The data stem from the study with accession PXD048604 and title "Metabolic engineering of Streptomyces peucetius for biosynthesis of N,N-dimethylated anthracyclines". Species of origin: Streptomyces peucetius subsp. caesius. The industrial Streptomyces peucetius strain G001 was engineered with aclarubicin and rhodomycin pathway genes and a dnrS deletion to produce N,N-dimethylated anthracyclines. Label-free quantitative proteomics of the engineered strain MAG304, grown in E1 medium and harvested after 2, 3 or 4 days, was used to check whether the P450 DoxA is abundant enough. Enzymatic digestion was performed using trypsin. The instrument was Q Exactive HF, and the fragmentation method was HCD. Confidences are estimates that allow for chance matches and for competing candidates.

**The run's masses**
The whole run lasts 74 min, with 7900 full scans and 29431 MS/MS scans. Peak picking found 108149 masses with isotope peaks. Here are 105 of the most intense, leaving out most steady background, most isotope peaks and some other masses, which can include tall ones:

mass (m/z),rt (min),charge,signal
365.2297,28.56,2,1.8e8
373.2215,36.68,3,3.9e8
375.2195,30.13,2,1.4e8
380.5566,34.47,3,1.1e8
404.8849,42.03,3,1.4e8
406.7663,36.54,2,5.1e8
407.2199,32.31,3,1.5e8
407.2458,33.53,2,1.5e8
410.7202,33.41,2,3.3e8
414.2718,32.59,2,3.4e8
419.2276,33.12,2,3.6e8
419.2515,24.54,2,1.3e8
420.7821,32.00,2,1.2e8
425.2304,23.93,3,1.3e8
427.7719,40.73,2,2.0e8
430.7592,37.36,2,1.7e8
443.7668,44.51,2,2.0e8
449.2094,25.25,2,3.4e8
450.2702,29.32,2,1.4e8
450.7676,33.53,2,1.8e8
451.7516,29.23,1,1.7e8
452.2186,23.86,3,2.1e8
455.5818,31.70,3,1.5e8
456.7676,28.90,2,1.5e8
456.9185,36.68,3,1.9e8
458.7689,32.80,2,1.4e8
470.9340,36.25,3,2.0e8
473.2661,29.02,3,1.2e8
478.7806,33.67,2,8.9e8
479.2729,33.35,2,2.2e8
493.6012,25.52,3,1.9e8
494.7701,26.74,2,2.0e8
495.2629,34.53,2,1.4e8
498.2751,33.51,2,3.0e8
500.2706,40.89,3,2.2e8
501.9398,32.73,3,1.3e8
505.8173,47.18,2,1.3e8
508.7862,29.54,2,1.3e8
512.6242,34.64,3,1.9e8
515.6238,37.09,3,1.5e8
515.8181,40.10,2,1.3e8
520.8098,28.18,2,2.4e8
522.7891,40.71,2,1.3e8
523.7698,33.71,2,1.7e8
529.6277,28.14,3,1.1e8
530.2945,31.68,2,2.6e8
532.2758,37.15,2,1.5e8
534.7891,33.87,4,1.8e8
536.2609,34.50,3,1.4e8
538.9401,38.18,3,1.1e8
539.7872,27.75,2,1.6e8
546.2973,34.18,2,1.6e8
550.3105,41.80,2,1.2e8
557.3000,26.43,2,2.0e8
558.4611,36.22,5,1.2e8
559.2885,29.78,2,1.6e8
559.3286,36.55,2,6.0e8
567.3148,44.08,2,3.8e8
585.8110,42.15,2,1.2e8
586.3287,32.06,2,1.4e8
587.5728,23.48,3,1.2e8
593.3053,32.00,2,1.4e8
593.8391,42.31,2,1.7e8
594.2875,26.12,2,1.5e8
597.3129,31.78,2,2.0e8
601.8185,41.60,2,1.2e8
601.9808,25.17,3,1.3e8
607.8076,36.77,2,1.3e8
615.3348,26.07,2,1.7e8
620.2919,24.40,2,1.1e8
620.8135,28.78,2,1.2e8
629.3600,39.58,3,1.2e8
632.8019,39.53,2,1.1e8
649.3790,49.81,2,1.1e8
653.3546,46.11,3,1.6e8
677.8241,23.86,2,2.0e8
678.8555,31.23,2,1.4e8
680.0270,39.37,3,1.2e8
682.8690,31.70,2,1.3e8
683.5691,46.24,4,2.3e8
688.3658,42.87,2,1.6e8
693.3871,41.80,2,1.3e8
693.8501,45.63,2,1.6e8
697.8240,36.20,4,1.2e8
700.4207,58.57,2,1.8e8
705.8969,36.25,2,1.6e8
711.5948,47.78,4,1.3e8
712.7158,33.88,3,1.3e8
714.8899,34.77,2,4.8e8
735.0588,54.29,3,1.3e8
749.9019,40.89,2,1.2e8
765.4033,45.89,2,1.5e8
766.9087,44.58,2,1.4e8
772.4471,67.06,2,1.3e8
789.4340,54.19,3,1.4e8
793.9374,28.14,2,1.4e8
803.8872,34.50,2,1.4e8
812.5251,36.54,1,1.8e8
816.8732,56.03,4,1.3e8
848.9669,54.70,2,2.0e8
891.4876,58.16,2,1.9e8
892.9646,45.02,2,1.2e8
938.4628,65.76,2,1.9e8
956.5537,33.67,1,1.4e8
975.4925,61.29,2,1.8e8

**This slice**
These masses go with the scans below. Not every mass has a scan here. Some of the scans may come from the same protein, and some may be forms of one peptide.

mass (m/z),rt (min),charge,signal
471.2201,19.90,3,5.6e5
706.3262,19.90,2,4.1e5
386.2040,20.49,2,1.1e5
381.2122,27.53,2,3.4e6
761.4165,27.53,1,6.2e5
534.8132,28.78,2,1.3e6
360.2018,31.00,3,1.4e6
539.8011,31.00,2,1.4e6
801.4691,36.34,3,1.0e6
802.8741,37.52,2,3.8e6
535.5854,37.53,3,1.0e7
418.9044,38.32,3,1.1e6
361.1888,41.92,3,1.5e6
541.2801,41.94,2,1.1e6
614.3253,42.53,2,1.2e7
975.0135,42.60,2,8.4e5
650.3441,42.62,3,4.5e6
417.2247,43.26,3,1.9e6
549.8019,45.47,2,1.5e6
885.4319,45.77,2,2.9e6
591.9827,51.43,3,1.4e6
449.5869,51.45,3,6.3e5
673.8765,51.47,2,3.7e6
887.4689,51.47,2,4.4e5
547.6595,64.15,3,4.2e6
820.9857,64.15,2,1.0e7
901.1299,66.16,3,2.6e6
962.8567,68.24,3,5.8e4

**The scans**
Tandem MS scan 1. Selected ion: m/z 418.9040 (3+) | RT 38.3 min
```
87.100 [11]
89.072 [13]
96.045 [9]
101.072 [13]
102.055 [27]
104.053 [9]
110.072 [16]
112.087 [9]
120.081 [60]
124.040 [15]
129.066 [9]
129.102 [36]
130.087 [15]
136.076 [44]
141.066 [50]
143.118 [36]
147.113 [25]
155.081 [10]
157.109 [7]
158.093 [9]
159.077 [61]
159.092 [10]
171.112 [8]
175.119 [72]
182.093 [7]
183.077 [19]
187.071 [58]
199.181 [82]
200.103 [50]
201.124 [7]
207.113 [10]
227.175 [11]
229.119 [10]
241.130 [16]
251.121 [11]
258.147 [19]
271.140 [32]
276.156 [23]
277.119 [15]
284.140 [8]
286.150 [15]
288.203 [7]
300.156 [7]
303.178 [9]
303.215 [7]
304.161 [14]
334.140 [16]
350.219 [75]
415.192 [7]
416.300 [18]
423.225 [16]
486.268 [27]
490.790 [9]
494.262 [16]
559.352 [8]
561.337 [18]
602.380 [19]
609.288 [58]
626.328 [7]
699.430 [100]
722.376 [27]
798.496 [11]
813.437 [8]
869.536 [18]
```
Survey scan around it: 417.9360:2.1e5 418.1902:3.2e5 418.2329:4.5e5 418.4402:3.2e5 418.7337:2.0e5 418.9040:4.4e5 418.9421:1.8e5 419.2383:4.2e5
Fragment annotation:
699.430 y5+
350.219 y5++
175.119 y1+
159.077 a2+
187.071 b2+
271.140 int AQA
102.055 imm(E)
602.380 y4+
416.300 y3+
869.536 y7+
101.072 imm(Q)
798.496 y6+
159.092 imm(W)
112.087 imm(R-NH3)
158.093 y1-NH3+
490.790 y8-NH3++
303.215 y2+
157.109 y1-H2O+
Putative IDs:
- GEAQAVPWLKR (99%)

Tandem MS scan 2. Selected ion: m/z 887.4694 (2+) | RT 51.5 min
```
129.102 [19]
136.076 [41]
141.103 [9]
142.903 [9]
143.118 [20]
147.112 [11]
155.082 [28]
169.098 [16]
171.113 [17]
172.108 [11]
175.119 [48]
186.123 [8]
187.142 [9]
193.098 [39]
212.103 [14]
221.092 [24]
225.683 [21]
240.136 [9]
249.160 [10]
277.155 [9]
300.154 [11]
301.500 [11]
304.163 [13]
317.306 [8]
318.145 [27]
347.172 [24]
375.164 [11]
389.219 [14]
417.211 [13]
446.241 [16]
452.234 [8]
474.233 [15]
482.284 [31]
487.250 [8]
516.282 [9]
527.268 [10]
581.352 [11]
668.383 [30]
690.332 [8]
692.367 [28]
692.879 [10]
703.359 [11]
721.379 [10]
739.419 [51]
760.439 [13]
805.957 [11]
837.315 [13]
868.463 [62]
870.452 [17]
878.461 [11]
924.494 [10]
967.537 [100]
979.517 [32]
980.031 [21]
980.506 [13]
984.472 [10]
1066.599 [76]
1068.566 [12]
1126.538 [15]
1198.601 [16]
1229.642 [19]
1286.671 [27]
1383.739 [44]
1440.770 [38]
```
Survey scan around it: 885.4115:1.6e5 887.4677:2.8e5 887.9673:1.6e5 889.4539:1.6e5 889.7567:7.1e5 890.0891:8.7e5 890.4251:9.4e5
Fragment annotation:
967.537 y9+
1066.599 y10+
868.463 y8+
739.419 y7+
175.119 y1+
1383.739 y13+
136.076 imm(Y)
193.098 a2+
1440.770 y14+
482.284 y4+
668.383 y6+
155.082 int GP
692.367 y13++
318.145 int PGY
221.092 b2+
143.118 int LG-CO
171.113 int LG
212.103 int GPG
417.211 int PGYV
300.154 int VEA
375.164 int GPGY
581.352 y5+
878.461 p-H2O++
249.160 int YL-CO
516.282 int PGYVV
277.155 int YL
Putative IDs:
- GYLGPGYVVEASVGHIR (99%)

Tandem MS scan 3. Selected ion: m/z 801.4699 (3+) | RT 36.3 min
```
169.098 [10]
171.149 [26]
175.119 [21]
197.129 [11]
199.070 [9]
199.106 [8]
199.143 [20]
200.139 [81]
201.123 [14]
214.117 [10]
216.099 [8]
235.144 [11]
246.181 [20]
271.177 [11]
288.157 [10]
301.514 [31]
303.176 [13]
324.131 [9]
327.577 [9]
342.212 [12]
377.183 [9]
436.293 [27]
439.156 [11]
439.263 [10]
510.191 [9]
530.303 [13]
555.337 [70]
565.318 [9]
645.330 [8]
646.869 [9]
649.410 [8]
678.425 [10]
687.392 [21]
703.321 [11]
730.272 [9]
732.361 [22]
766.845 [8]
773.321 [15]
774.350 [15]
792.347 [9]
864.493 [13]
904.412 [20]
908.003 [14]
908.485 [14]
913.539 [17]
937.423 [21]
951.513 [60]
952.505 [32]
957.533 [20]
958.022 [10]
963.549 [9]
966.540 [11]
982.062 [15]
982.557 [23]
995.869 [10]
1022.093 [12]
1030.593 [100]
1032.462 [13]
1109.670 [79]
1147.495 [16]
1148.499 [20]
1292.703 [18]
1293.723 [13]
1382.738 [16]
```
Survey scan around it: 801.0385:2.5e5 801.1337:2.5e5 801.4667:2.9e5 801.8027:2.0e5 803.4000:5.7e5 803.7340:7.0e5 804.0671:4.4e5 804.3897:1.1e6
Fragment annotation:
1030.593 y19++
1109.670 y10+
555.337 y10++
436.293 int KPPL
982.557 y18++ iso1
246.181 y2+
1292.703 b13+
913.539 y8+
1382.738 y13+
982.062 y18++
530.303 b11-NH3++
1022.093 y19-NH3++
342.212 b4+
271.177 int AAK
214.117 b3+
439.263 b5+
646.869 b13++
649.410 b7+
Putative IDs:
- AAAKPPLKELGTDPVSERPVVVK as its M+1 isotope (90%)

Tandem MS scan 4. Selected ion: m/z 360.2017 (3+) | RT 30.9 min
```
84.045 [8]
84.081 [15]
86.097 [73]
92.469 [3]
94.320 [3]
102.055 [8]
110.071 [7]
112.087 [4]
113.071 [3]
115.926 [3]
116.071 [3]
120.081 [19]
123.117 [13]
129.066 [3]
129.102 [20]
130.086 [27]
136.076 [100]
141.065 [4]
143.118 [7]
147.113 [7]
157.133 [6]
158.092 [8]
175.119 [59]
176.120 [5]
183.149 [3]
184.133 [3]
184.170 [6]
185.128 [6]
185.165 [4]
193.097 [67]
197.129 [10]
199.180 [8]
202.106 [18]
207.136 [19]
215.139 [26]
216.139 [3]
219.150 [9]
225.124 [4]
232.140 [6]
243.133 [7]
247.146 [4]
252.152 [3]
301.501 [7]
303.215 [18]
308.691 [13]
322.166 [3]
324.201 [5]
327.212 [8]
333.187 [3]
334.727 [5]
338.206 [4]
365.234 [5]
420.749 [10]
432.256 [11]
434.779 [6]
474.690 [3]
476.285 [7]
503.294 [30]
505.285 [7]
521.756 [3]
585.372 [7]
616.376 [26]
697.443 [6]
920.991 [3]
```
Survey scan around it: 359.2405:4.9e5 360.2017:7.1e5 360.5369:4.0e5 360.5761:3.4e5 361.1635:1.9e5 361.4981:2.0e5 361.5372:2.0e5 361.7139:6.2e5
Fragment annotation:
136.076 imm(Y)
86.097 imm(L/I)
193.097 a2+
175.119 y1+
503.294 y4+
215.139 int EL-CO
616.376 y5+
303.215 y2+
84.081 imm(K-NH3)
308.691 y5++
432.256 y3+
420.749 y7-H2O++
158.092 y1-NH3+
102.055 imm(E)
84.045 imm(E-H2O)
243.133 int EL
185.128 int LA
157.133 int LA-CO
365.234 y6++
176.120 y1+ iso1
112.087 imm(R-NH3)
225.124 int EL-H2O
252.152 y4++
Putative IDs:
- GYELLAEKR (99%)

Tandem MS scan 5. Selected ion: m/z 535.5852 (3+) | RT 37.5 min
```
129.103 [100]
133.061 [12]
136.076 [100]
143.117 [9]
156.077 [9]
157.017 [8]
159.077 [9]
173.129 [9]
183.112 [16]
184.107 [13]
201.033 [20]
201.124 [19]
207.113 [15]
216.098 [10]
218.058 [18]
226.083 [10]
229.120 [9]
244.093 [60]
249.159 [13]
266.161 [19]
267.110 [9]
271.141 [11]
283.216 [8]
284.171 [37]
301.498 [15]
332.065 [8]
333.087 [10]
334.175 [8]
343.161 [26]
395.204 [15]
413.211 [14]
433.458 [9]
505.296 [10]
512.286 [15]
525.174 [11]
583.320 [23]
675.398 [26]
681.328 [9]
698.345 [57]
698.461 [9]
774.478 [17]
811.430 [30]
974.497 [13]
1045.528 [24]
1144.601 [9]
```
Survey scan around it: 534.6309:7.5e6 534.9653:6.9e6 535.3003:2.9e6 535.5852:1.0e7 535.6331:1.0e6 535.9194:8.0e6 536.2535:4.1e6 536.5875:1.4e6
Fragment annotation:
129.103 y1-H2O+
136.076 imm(Y)
244.093 int DQ
698.345 y6+
284.171 y2+
811.430 y7+
343.161 int DQV
1045.528 y9+
583.320 y5+
266.161 y2-H2O+
201.124 int LD-CO
218.058 b2+
207.113 y3++
395.204 y3-H2O+
512.286 y4+
413.211 y3+
974.497 y8+
216.098 int DQ-CO
333.087 b3+
1144.601 y10+
229.120 int LD
267.110 int EH
681.328 y6-NH3+
334.175 int VAY
Putative IDs:
- GC[Carbamidomethyl]DQVAYLDAVEHK (99%)

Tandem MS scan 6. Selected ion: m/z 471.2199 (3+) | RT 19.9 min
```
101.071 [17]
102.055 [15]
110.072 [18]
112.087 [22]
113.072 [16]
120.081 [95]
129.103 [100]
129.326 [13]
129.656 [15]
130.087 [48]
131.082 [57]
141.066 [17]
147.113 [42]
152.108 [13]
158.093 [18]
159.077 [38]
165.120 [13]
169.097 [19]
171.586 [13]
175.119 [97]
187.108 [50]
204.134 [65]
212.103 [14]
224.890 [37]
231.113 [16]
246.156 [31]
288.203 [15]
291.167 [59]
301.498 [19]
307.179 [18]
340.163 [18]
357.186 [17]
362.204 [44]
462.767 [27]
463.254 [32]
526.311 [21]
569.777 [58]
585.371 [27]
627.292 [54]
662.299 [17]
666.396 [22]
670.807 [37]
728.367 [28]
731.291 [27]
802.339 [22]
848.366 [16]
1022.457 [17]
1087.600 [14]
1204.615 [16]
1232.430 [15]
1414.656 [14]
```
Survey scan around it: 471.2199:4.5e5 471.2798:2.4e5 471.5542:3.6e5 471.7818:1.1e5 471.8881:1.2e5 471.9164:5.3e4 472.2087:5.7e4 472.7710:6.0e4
Fragment annotation:
129.103 y1-H2O+
120.081 imm(F)
204.134 y2+
291.167 y3+
569.777 y11++
131.082 a2+
627.292 y12++
187.108 y2-NH3+
130.087 y1-NH3+
362.204 y4+
147.113 y1+
159.077 b2+
670.807 y13++
463.254 y5+
802.339 b8+
112.087 imm(R-NH3)
141.066 b2-H2O+
662.299 y13-NH3++
102.055 imm(E)
Putative IDs:
- ASDGRDAEFTASGK (99%)

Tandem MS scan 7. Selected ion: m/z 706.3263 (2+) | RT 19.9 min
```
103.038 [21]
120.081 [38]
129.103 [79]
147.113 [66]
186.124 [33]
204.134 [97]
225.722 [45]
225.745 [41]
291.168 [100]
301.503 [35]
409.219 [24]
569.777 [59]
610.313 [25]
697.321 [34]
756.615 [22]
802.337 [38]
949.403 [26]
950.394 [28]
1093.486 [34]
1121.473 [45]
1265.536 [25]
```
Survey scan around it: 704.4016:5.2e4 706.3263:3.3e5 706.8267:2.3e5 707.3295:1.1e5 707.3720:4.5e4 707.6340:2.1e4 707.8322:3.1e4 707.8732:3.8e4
The same neutral mass as scan 6, in a different charge state and at about the same time. The peaks in common include scan 6's b8+, y1+, y2+, y3+ and y11++.
Fragment annotation:
291.168 y3+
204.134 y2+
129.103 y1-H2O+
147.113 y1+
569.777 y11++
1121.473 b11+
120.081 imm(F)
802.337 b8+
697.321 p-H2O++
1093.486 a11+
186.124 y2-H2O+
949.403 b9+
610.313 y6+
1265.536 b13+
Putative IDs:
- ASDGRDAEFTASGK (90%)

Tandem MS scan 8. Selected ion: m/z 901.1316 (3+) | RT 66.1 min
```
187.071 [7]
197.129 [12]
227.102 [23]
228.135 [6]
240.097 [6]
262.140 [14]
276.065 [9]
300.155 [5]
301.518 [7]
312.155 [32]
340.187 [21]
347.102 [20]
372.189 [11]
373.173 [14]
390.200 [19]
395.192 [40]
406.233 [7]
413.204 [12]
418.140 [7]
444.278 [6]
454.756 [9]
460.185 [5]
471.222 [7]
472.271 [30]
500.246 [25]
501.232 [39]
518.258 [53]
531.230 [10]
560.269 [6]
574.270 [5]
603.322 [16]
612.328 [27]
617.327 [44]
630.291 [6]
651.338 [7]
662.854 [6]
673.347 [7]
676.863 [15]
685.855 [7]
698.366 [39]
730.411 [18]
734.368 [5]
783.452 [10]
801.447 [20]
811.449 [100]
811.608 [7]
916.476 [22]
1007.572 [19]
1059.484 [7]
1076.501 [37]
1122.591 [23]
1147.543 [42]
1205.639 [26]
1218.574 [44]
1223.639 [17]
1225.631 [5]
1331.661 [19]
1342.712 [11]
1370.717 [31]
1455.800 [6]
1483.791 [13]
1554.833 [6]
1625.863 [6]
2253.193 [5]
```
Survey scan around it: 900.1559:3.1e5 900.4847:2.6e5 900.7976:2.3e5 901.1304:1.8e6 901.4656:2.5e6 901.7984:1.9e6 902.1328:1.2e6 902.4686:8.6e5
Fragment annotation:
811.449 b7+
518.258 y4+
617.327 y5+
1218.574 y11+
1147.543 y10+
698.366 b6+
501.232 y4-NH3+
1076.501 y9+
312.155 int PVD
1370.717 b12+
472.271 b4+
612.328 b11++
1205.639 b11-H2O+
500.246 y4-H2O+
1122.591 b10+
227.102 int PE
916.476 y8+
340.187 int PEL
347.102 int AC[Carbamidomethyl]D
801.447 y7+
1331.661 y12+
390.200 y3+
1007.572 b9+
730.411 y6+
1223.639 b11+
603.322 b11-H2O++
676.863 b12-H2O++
373.173 y3-NH3+
262.140 y2+
1483.791 b13+
197.129 int PV
413.204 int PVDT
372.189 y3-H2O+
1342.712 a12+
783.452 a7+
276.065 int C[Carbamidomethyl]D
454.756 b8++
1059.484 y9-NH3+
651.338 int PELPVD
187.071 int DA
685.855 b12++
471.222 int VQQD
406.233 b7++
418.140 int AAC[Carbamidomethyl]D
444.278 a4+
1625.863 b15+
1554.833 b14+
1455.800 a13+
228.135 int VQ
560.269 int PVDTF
300.155 int DAL
460.185 int C[Carbamidomethyl]DAL
574.270 y10++
Putative IDs:
- RLAMPELPVDTFIAAC[Carbamidomethyl]DALVQQDK (99%)

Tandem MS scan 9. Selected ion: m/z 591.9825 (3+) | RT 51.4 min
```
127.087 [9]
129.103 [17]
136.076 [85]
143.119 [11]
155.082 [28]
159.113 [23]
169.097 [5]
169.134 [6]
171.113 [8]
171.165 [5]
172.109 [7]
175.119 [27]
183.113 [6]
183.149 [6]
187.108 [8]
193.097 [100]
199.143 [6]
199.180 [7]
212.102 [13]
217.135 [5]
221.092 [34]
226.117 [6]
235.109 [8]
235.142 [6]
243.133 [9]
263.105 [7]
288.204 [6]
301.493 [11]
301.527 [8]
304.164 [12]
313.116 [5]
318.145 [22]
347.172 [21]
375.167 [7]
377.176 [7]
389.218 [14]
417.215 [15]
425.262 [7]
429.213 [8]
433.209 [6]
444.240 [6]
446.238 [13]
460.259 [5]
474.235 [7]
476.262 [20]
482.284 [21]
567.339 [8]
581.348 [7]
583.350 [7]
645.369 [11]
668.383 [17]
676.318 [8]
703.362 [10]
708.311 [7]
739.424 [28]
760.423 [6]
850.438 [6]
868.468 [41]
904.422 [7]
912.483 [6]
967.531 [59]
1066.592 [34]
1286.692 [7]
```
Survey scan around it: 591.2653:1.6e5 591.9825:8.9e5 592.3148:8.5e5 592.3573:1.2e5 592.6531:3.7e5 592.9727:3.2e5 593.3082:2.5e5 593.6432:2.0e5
The same neutral mass as scan 2, at another charge and at about the same time. Recurring here: scan 2's y1+, y4+, y5+, y6+, y7+, y8+, y9+ and y10+.
Fragment annotation:
193.097 a2+
136.076 imm(Y)
967.531 y9+
868.468 y8+
221.092 b2+
1066.592 y10+
155.082 int GP
739.424 y7+
175.119 y1+
159.113 int SV-CO
318.145 int PGY
482.284 y4+
668.383 y6+
417.215 int PGYV
212.102 int GPG
143.119 int LG-CO
127.087 int GP-CO
187.108 int SV
171.113 int LG
375.167 int GPGY
581.348 y5+
1286.692 y12+
425.262 y3+
199.143 int VV
850.438 y8-H2O+
288.204 y2+
169.097 int SV-H2O
Putative IDs:
- GYLGPGYVVEASVGHIR (99%)

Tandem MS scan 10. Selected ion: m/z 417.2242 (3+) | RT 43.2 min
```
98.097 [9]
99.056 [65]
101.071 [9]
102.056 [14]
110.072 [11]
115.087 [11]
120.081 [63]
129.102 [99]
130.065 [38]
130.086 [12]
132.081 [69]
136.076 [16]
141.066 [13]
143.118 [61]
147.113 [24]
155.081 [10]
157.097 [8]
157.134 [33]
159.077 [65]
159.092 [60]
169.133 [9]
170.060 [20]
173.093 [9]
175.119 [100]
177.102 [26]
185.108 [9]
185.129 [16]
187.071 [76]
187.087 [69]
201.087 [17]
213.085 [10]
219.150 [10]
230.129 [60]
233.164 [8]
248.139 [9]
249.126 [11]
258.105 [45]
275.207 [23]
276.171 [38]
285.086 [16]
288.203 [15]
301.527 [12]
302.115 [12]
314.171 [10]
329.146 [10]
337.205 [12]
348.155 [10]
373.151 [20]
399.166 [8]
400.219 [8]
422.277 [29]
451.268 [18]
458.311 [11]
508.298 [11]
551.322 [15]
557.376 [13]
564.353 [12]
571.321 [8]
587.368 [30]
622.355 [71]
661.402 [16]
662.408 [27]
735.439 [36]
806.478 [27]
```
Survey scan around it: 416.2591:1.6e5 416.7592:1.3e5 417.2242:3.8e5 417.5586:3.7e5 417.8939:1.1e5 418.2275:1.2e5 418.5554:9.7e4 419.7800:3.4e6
Fragment annotation: none
Putative IDs: unknown

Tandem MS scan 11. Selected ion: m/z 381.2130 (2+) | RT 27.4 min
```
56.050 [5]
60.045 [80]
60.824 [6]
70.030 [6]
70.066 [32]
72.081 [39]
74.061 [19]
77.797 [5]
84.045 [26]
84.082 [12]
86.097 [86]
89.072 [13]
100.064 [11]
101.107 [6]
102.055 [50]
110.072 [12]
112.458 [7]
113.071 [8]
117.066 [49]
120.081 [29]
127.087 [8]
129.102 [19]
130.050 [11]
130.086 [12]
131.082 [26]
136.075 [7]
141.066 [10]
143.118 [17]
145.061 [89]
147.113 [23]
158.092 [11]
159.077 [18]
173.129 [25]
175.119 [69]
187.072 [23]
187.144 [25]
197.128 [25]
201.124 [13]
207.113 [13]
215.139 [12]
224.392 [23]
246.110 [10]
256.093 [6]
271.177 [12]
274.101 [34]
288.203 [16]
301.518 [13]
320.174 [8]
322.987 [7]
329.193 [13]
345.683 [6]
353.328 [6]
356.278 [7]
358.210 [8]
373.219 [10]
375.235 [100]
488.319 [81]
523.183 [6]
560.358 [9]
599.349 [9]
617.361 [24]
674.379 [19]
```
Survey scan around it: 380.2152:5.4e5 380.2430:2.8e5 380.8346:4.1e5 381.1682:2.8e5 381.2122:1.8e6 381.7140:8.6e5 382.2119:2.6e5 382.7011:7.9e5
Fragment annotation:
375.235 y3+
145.061 b2+
86.097 imm(L/I)
488.319 y4+
60.045 a1+
175.119 y1+
102.055 imm(E)
117.066 a2+
274.101 b3+
84.045 imm(E-H2O)
173.129 int LS-CO
617.361 y5+
187.072 int GE
674.379 y6+
159.077 int GE-CO
288.203 y2+
201.124 int LS
271.177 y2-NH3+
158.092 y1-NH3+
246.110 a3+
599.349 y5-H2O+
358.210 y3-NH3+
256.093 b3-H2O+
Putative IDs:
- SGELSLR (99%)

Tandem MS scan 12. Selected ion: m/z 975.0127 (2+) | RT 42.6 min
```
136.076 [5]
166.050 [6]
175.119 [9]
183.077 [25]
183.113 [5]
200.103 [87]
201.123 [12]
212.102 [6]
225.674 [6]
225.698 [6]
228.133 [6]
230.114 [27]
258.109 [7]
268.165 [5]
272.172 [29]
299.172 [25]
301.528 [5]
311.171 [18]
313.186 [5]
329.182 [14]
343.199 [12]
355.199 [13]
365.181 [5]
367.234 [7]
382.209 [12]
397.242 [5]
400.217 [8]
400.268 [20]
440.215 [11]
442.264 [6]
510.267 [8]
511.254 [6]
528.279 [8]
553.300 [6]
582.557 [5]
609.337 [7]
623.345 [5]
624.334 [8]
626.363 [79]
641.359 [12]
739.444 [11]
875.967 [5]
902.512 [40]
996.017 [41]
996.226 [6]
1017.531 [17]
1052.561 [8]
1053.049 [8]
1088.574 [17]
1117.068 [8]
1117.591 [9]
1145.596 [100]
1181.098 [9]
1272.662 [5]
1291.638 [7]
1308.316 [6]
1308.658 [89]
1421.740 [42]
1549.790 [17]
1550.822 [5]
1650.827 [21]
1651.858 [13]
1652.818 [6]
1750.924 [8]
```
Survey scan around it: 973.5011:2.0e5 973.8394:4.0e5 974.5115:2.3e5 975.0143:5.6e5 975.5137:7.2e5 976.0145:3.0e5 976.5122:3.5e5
Fragment annotation:
1145.596 y10+
1308.658 y11+
200.103 b2+
626.363 y5+
1421.740 y12+
902.512 y7+
272.172 y2+
230.114 int TQ
299.172 b3+
183.077 b2-NH3+
400.268 y3+
311.171 int QVT-H2O
1017.531 y8+
1088.574 y9+
1549.790 y13+
329.182 int QVT
355.199 int PEK
343.199 int TQL
201.123 int VT
641.359 b6+
382.209 b4-H2O+
739.444 y6+
175.119 y1+
528.279 b5+
510.267 b5-H2O+
400.217 b4+
624.334 b6-NH3+
1291.638 y11-NH3+
609.337 y5-NH3+
511.254 b5-NH3+
228.133 int QV
212.102 int TQ-H2O
442.264 int VTQL
623.345 b6-H2O+
136.076 imm(Y)
183.113 int VT-H2O
Putative IDs:
- AQVTQLYGADYLPEKPR (99%)

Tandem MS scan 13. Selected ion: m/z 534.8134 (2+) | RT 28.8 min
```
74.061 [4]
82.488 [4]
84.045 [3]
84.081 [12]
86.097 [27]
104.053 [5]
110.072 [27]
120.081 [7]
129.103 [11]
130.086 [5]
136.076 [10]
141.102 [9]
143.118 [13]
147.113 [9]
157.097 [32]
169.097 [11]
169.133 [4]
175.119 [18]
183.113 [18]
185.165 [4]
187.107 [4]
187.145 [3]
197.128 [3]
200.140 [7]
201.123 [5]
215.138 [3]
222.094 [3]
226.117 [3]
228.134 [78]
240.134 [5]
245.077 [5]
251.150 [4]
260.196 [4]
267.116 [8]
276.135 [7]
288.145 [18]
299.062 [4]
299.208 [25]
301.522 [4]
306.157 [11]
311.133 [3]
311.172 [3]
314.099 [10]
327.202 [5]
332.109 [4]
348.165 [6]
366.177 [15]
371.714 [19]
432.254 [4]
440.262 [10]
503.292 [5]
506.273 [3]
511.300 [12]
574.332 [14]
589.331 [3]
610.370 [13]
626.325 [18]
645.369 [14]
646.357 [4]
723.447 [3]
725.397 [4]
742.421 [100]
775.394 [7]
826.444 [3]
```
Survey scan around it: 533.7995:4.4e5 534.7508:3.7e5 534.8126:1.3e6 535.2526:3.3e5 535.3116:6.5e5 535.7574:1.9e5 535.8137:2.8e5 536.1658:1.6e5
Fragment annotation:
742.421 y8+
228.134 b3+
157.097 b2+
299.208 a4+
371.714 y8++
175.119 y1+
183.113 int TV-H2O
645.369 y7+
574.332 y6+
129.103 a2+
169.097 int PA
141.102 int PA-CO
200.140 a3+
327.202 b4+
201.123 int TV
240.134 int PAA
503.292 y5+
725.397 y8-NH3+
432.254 y4+
169.133 int VP-CO
74.061 imm(T)
311.172 int PAAA
197.128 int VP
Putative IDs:
- VGAVPAAATVGR (99%)

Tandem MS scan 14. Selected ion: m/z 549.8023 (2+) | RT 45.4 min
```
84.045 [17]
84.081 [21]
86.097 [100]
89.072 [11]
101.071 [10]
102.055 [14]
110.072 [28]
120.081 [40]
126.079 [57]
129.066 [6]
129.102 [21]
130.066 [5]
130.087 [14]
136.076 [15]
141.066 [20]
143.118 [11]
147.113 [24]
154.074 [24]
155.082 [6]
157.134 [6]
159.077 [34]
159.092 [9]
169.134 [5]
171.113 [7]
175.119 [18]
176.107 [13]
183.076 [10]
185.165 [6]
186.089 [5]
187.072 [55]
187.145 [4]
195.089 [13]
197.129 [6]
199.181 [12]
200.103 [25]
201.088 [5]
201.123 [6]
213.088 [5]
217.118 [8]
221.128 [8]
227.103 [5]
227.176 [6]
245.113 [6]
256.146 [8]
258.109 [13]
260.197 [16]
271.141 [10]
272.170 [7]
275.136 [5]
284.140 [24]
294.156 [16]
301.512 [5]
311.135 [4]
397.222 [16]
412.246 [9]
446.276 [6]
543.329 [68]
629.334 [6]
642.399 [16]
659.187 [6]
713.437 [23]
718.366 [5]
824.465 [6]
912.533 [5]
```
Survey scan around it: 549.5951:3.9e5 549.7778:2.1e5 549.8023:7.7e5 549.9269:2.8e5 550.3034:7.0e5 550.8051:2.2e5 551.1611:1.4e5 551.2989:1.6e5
Compared with scan 1, this peptide measures about 156.10 Da lighter. Recurring here: that scan's b2+. Moved by the same mass: that scan's y2+ to 147.113 (y1+ here), y3+ to 260.197 (y2+ here), y4+ to 446.276 (y3+ here), y5+ to 543.329 (y4+ here), y6+ to 642.399 (y5+ here).
Fragment annotation:
86.097 imm(L/I)
543.329 y4+
187.072 b2+
159.077 a2+
147.113 y1+
713.437 y6+
129.102 y1-H2O+
84.081 imm(K-NH3)
84.045 imm(E-H2O)
642.399 y5+
260.197 y2+
397.222 int PWL
130.087 y1-NH3+
102.055 imm(E)
258.109 b3+
101.071 imm(Q)
271.141 int AQA
159.092 imm(W)
446.276 y3+
824.465 y7-NH3+
912.533 y8+
Putative IDs:
- GEAQAVPWLK (99%)

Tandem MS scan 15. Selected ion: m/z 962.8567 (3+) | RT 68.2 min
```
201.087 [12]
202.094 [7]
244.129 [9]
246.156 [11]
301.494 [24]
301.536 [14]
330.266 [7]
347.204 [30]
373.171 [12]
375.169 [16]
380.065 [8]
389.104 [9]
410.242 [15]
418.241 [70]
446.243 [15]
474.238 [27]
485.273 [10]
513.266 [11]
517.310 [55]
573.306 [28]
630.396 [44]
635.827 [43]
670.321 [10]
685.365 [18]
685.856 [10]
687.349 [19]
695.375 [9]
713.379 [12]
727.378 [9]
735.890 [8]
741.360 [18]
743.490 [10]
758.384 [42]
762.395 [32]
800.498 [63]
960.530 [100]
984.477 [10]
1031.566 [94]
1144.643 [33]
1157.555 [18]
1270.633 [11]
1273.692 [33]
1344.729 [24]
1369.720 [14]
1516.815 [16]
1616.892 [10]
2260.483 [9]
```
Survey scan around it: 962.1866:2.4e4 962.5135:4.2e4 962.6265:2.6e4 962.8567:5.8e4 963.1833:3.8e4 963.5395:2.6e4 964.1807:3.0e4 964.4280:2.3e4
Fragment annotation: none
Putative IDs: unassigned

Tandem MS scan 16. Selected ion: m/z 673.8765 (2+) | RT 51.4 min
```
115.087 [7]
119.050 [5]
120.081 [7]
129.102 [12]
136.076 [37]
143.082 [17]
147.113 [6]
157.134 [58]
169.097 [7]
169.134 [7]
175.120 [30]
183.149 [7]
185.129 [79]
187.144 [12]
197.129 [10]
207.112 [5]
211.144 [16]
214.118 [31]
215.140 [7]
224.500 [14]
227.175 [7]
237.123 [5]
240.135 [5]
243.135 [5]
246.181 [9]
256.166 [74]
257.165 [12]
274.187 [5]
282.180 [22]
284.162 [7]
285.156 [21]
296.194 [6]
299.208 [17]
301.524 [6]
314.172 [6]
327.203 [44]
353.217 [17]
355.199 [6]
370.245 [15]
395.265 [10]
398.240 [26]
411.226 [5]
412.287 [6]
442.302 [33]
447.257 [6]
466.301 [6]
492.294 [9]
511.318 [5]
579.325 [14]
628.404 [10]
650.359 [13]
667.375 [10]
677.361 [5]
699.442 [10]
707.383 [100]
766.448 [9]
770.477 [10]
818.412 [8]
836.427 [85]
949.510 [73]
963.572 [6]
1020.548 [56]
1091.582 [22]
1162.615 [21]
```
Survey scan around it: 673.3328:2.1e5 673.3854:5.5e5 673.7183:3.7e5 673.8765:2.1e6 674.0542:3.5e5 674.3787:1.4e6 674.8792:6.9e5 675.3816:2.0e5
Fragment annotation:
707.383 y7+
836.427 y8+
185.129 b2+
256.166 b3+
949.510 y9+
157.134 a2+
1020.548 y10+
327.203 b4+
214.118 int AAA
175.120 y1+
398.240 b5+
1091.582 y11+
1162.615 y12+
299.208 a4+
143.082 int AA
370.245 a5+
579.325 y5+
650.359 y6+
492.294 y4+
818.412 y8-H2O+
120.081 imm(F)
115.087 int AA-CO
215.140 int LE-CO
314.172 int ALE
243.135 int LE
274.187 y2+
Putative IDs:
- ALAAALEGASFAVR (99%)

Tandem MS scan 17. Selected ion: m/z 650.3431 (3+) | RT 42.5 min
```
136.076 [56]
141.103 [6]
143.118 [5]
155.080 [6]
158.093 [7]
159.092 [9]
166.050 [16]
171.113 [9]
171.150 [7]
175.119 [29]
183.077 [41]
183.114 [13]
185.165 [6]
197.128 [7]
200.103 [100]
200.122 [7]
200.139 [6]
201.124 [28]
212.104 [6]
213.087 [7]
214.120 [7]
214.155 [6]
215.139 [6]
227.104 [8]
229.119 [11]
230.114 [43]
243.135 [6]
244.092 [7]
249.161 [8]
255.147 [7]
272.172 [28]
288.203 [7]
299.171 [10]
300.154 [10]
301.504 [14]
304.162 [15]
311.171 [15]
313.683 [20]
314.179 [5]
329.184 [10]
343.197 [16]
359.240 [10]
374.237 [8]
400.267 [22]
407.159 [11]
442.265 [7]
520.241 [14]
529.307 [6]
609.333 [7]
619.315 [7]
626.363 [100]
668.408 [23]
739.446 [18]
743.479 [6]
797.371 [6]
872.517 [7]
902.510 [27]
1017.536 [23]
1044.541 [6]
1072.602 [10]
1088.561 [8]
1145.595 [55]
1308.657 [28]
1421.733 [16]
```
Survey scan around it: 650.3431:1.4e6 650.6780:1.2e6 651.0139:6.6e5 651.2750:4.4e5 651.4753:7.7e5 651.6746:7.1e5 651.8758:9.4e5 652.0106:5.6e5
The same neutral mass as scan 12, in a different charge state and at about the same time. Shared peaks include scan 12's y3+, y5+, y6+, y7+, y8+, y10+, y11+ and y12+.
Fragment annotation:
626.363 y5+
200.103 b2+
136.076 imm(Y)
1145.595 y10+
230.114 int TQ
183.077 b2-NH3+
175.119 y1+
201.124 int VT
272.172 y2+
1308.657 y11+
902.510 y7+
1017.536 y8+
400.267 y3+
313.683 y5++
739.446 y6+
1421.733 y12+
343.197 int TQL
311.171 int QVT-H2O
183.114 int VT-H2O
407.159 int YGAD
329.184 int QVT
299.171 b3+
227.104 int PE
609.333 y5-NH3+
244.092 int GAD
442.265 int VTQL
255.147 y2-NH3+
158.093 y1-NH3+
529.307 y4+
212.104 int TQ-H2O
Putative IDs:
- AQVTQLYGADYLPEKPR (99%)

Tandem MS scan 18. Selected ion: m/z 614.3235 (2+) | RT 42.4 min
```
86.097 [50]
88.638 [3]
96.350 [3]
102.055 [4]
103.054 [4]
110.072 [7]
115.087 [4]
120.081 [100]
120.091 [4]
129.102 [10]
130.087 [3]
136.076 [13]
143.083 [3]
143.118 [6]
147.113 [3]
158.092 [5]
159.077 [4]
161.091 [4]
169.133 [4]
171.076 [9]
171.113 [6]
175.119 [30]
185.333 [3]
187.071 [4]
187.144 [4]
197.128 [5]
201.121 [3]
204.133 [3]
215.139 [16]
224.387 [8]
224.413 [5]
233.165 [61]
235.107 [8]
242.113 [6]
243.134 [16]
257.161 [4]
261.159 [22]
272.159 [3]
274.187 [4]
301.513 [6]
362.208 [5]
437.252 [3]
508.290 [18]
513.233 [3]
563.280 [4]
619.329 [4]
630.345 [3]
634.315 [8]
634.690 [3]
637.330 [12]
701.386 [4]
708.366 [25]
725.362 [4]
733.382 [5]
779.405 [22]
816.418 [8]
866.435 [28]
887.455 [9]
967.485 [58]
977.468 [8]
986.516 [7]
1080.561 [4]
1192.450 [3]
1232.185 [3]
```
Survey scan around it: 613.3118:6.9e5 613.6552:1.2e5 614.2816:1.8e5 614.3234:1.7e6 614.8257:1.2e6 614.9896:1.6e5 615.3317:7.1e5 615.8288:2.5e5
Fragment annotation:
120.081 imm(F)
233.165 a2+
967.485 y9+
86.097 imm(L/I)
175.119 y1+
866.435 y8+
708.366 y6+
261.159 b2+
779.405 y7+
508.290 y4+
215.139 int LT
136.076 imm(Y)
637.330 y5+
235.107 int AY
158.092 y1-NH3+
197.128 int LT-H2O
362.208 b3+
1080.561 y10+
274.187 y2+
159.077 int SA
115.087 int AA-CO
257.161 y2-NH3+
102.055 imm(E)
187.144 int LT-CO
437.252 y3+
143.083 int AA
Putative IDs:
- FLTSAAEAYVR (99%)

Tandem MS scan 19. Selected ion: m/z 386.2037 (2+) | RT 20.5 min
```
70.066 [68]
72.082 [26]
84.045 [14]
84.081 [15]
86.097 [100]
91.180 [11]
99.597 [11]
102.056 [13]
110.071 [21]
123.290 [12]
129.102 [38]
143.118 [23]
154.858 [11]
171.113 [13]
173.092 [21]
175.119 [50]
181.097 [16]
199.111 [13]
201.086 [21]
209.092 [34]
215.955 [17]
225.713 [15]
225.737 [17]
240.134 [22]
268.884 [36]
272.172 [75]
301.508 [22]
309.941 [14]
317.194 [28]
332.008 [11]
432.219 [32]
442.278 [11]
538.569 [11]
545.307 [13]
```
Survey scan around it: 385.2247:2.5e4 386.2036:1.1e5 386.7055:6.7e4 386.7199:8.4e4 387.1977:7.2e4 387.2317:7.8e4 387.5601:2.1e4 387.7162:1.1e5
Fragment annotation: none
Putative IDs: unidentified

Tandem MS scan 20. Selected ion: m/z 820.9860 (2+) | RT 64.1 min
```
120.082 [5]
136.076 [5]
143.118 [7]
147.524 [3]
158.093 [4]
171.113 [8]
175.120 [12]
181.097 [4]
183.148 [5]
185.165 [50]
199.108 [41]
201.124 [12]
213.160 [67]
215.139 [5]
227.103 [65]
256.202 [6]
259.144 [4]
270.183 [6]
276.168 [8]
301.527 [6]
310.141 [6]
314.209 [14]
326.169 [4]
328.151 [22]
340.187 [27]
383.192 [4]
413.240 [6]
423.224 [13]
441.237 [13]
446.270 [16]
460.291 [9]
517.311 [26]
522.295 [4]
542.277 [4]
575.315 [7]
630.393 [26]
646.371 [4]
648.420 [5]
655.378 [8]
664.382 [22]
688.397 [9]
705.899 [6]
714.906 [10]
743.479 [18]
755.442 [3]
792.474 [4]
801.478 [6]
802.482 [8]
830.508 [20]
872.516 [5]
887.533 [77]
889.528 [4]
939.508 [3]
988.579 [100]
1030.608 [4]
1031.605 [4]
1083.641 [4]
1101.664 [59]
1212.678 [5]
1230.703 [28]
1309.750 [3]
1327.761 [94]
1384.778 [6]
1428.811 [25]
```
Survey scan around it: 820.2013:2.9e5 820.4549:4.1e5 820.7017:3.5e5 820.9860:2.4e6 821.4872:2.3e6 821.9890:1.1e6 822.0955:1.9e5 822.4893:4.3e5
Fragment annotation:
988.579 y10+
1327.761 y13+
887.533 y9+
213.160 b2+
227.103 int PE
1101.664 y11+
185.165 a2+
199.108 int TP
1230.703 y12+
340.187 int PEL
517.311 y5+
630.393 y6+
1428.811 y14+
328.151 int TPE
664.382 y13++
830.508 y8+
743.479 y7+
446.270 y4+
314.209 b3+
441.237 int TPEL
175.120 y1+
201.124 int VT
714.906 y14++
276.168 y2+
655.378 y13-H2O++
171.113 int GI
143.118 int GI-CO
705.899 y14-H2O++
310.141 int TPE-H2O
215.139 int LT
158.093 y1-NH3+
522.295 b5-H2O+
1083.641 y11-H2O+
259.144 y2-NH3+
181.097 int TP-H2O
755.442 y15-H2O++
1309.750 y13-H2O+
Putative IDs:
- IVTPELTGSLLAGITR (99%)

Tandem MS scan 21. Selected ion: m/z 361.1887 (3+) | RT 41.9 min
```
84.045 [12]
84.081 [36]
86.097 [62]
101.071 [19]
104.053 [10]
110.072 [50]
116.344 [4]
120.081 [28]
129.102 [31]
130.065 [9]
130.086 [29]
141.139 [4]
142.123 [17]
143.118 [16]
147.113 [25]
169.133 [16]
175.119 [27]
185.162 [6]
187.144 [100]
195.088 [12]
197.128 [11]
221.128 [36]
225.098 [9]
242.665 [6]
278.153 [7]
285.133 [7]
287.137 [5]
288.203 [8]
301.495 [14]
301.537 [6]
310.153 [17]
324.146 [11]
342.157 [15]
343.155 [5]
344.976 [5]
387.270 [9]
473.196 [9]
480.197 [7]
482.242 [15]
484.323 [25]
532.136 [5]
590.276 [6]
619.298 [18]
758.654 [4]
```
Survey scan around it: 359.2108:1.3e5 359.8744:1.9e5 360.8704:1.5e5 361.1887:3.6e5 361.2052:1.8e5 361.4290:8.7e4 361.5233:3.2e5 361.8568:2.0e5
Fragment annotation:
187.144 a2+
86.097 imm(L/I)
110.072 imm(H)
84.081 imm(K-NH3)
129.102 y1-H2O+
130.086 y1-NH3+
120.081 imm(F)
147.113 y1+
619.298 y5+
310.153 y5++
342.157 int FHG
482.242 y4+
195.088 int HG
197.128 b2-H2O+
104.053 imm(M)
473.196 int HGFM
285.133 int FH
278.153 y2+
Putative IDs:
- TITFHGFMK (95%)

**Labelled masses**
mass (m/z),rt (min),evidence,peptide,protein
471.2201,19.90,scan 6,ASDGRDAEFTASGK,topA
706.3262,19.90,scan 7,ASDGRDAEFTASGK,topA
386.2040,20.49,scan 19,not assigned,-
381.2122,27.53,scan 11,SGELSLR,-
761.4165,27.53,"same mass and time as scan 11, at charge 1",SGELSLR,-
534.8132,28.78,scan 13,VGAVPAAATVGR,-
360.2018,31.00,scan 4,GYELLAEKR,topA
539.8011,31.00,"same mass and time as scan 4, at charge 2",GYELLAEKR,topA
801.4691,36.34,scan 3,AAAKPPLKELGTDPVSERPVVVK as its M+1 isotope,topA
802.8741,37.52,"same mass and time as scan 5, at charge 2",GC[Carbamidomethyl]DQVAYLDAVEHK,branched-chain-amino-acid transaminase (A0ABY6IF85)
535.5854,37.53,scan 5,GC[Carbamidomethyl]DQVAYLDAVEHK,branched-chain-amino-acid transaminase (A0ABY6IF85)
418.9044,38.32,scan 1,GEAQAVPWLKR,topA
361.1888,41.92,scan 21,TITFHGFMK,topA
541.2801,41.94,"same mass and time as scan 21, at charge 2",TITFHGFMK,topA
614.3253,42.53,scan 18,FLTSAAEAYVR,-
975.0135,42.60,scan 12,AQVTQLYGADYLPEKPR,topA
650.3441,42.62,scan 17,AQVTQLYGADYLPEKPR,topA
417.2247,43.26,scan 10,not assigned,-
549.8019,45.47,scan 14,GEAQAVPWLK,topA
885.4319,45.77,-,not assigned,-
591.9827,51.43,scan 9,GYLGPGYVVEASVGHIR,topA
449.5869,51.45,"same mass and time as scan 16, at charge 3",ALAAALEGASFAVR,topA
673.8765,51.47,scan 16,ALAAALEGASFAVR,topA
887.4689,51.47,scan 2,GYLGPGYVVEASVGHIR,topA
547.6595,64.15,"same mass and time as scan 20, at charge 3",IVTPELTGSLLAGITR,branched-chain-amino-acid transaminase (A0ABY6IF85)
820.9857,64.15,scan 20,IVTPELTGSLLAGITR,branched-chain-amino-acid transaminase (A0ABY6IF85)
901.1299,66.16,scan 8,RLAMPELPVDTFIAAC[Carbamidomethyl]DALVQQDK,branched-chain-amino-acid transaminase (A0ABY6IF85)
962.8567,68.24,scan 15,not assigned,-

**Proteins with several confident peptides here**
- Scans 1, 2, 3, 4, 6, 7, 9, 12, 14, 16, 17 and 21: 9 peptides of DNA topoisomerase 1 (topA, A0ABY6I9D3). These scans cover residues 28-44, 271-284, 352-368, 435-457, 583-593, 820-842 and 873-881 of its 941 residues.
- Scans 5, 8 and 20: 3 peptides of branched-chain-amino-acid transaminase (OGH68_26125, A0ABY6IF85). These scans cover residues 106-129, 221-234 and 258-273 of its 368 residues.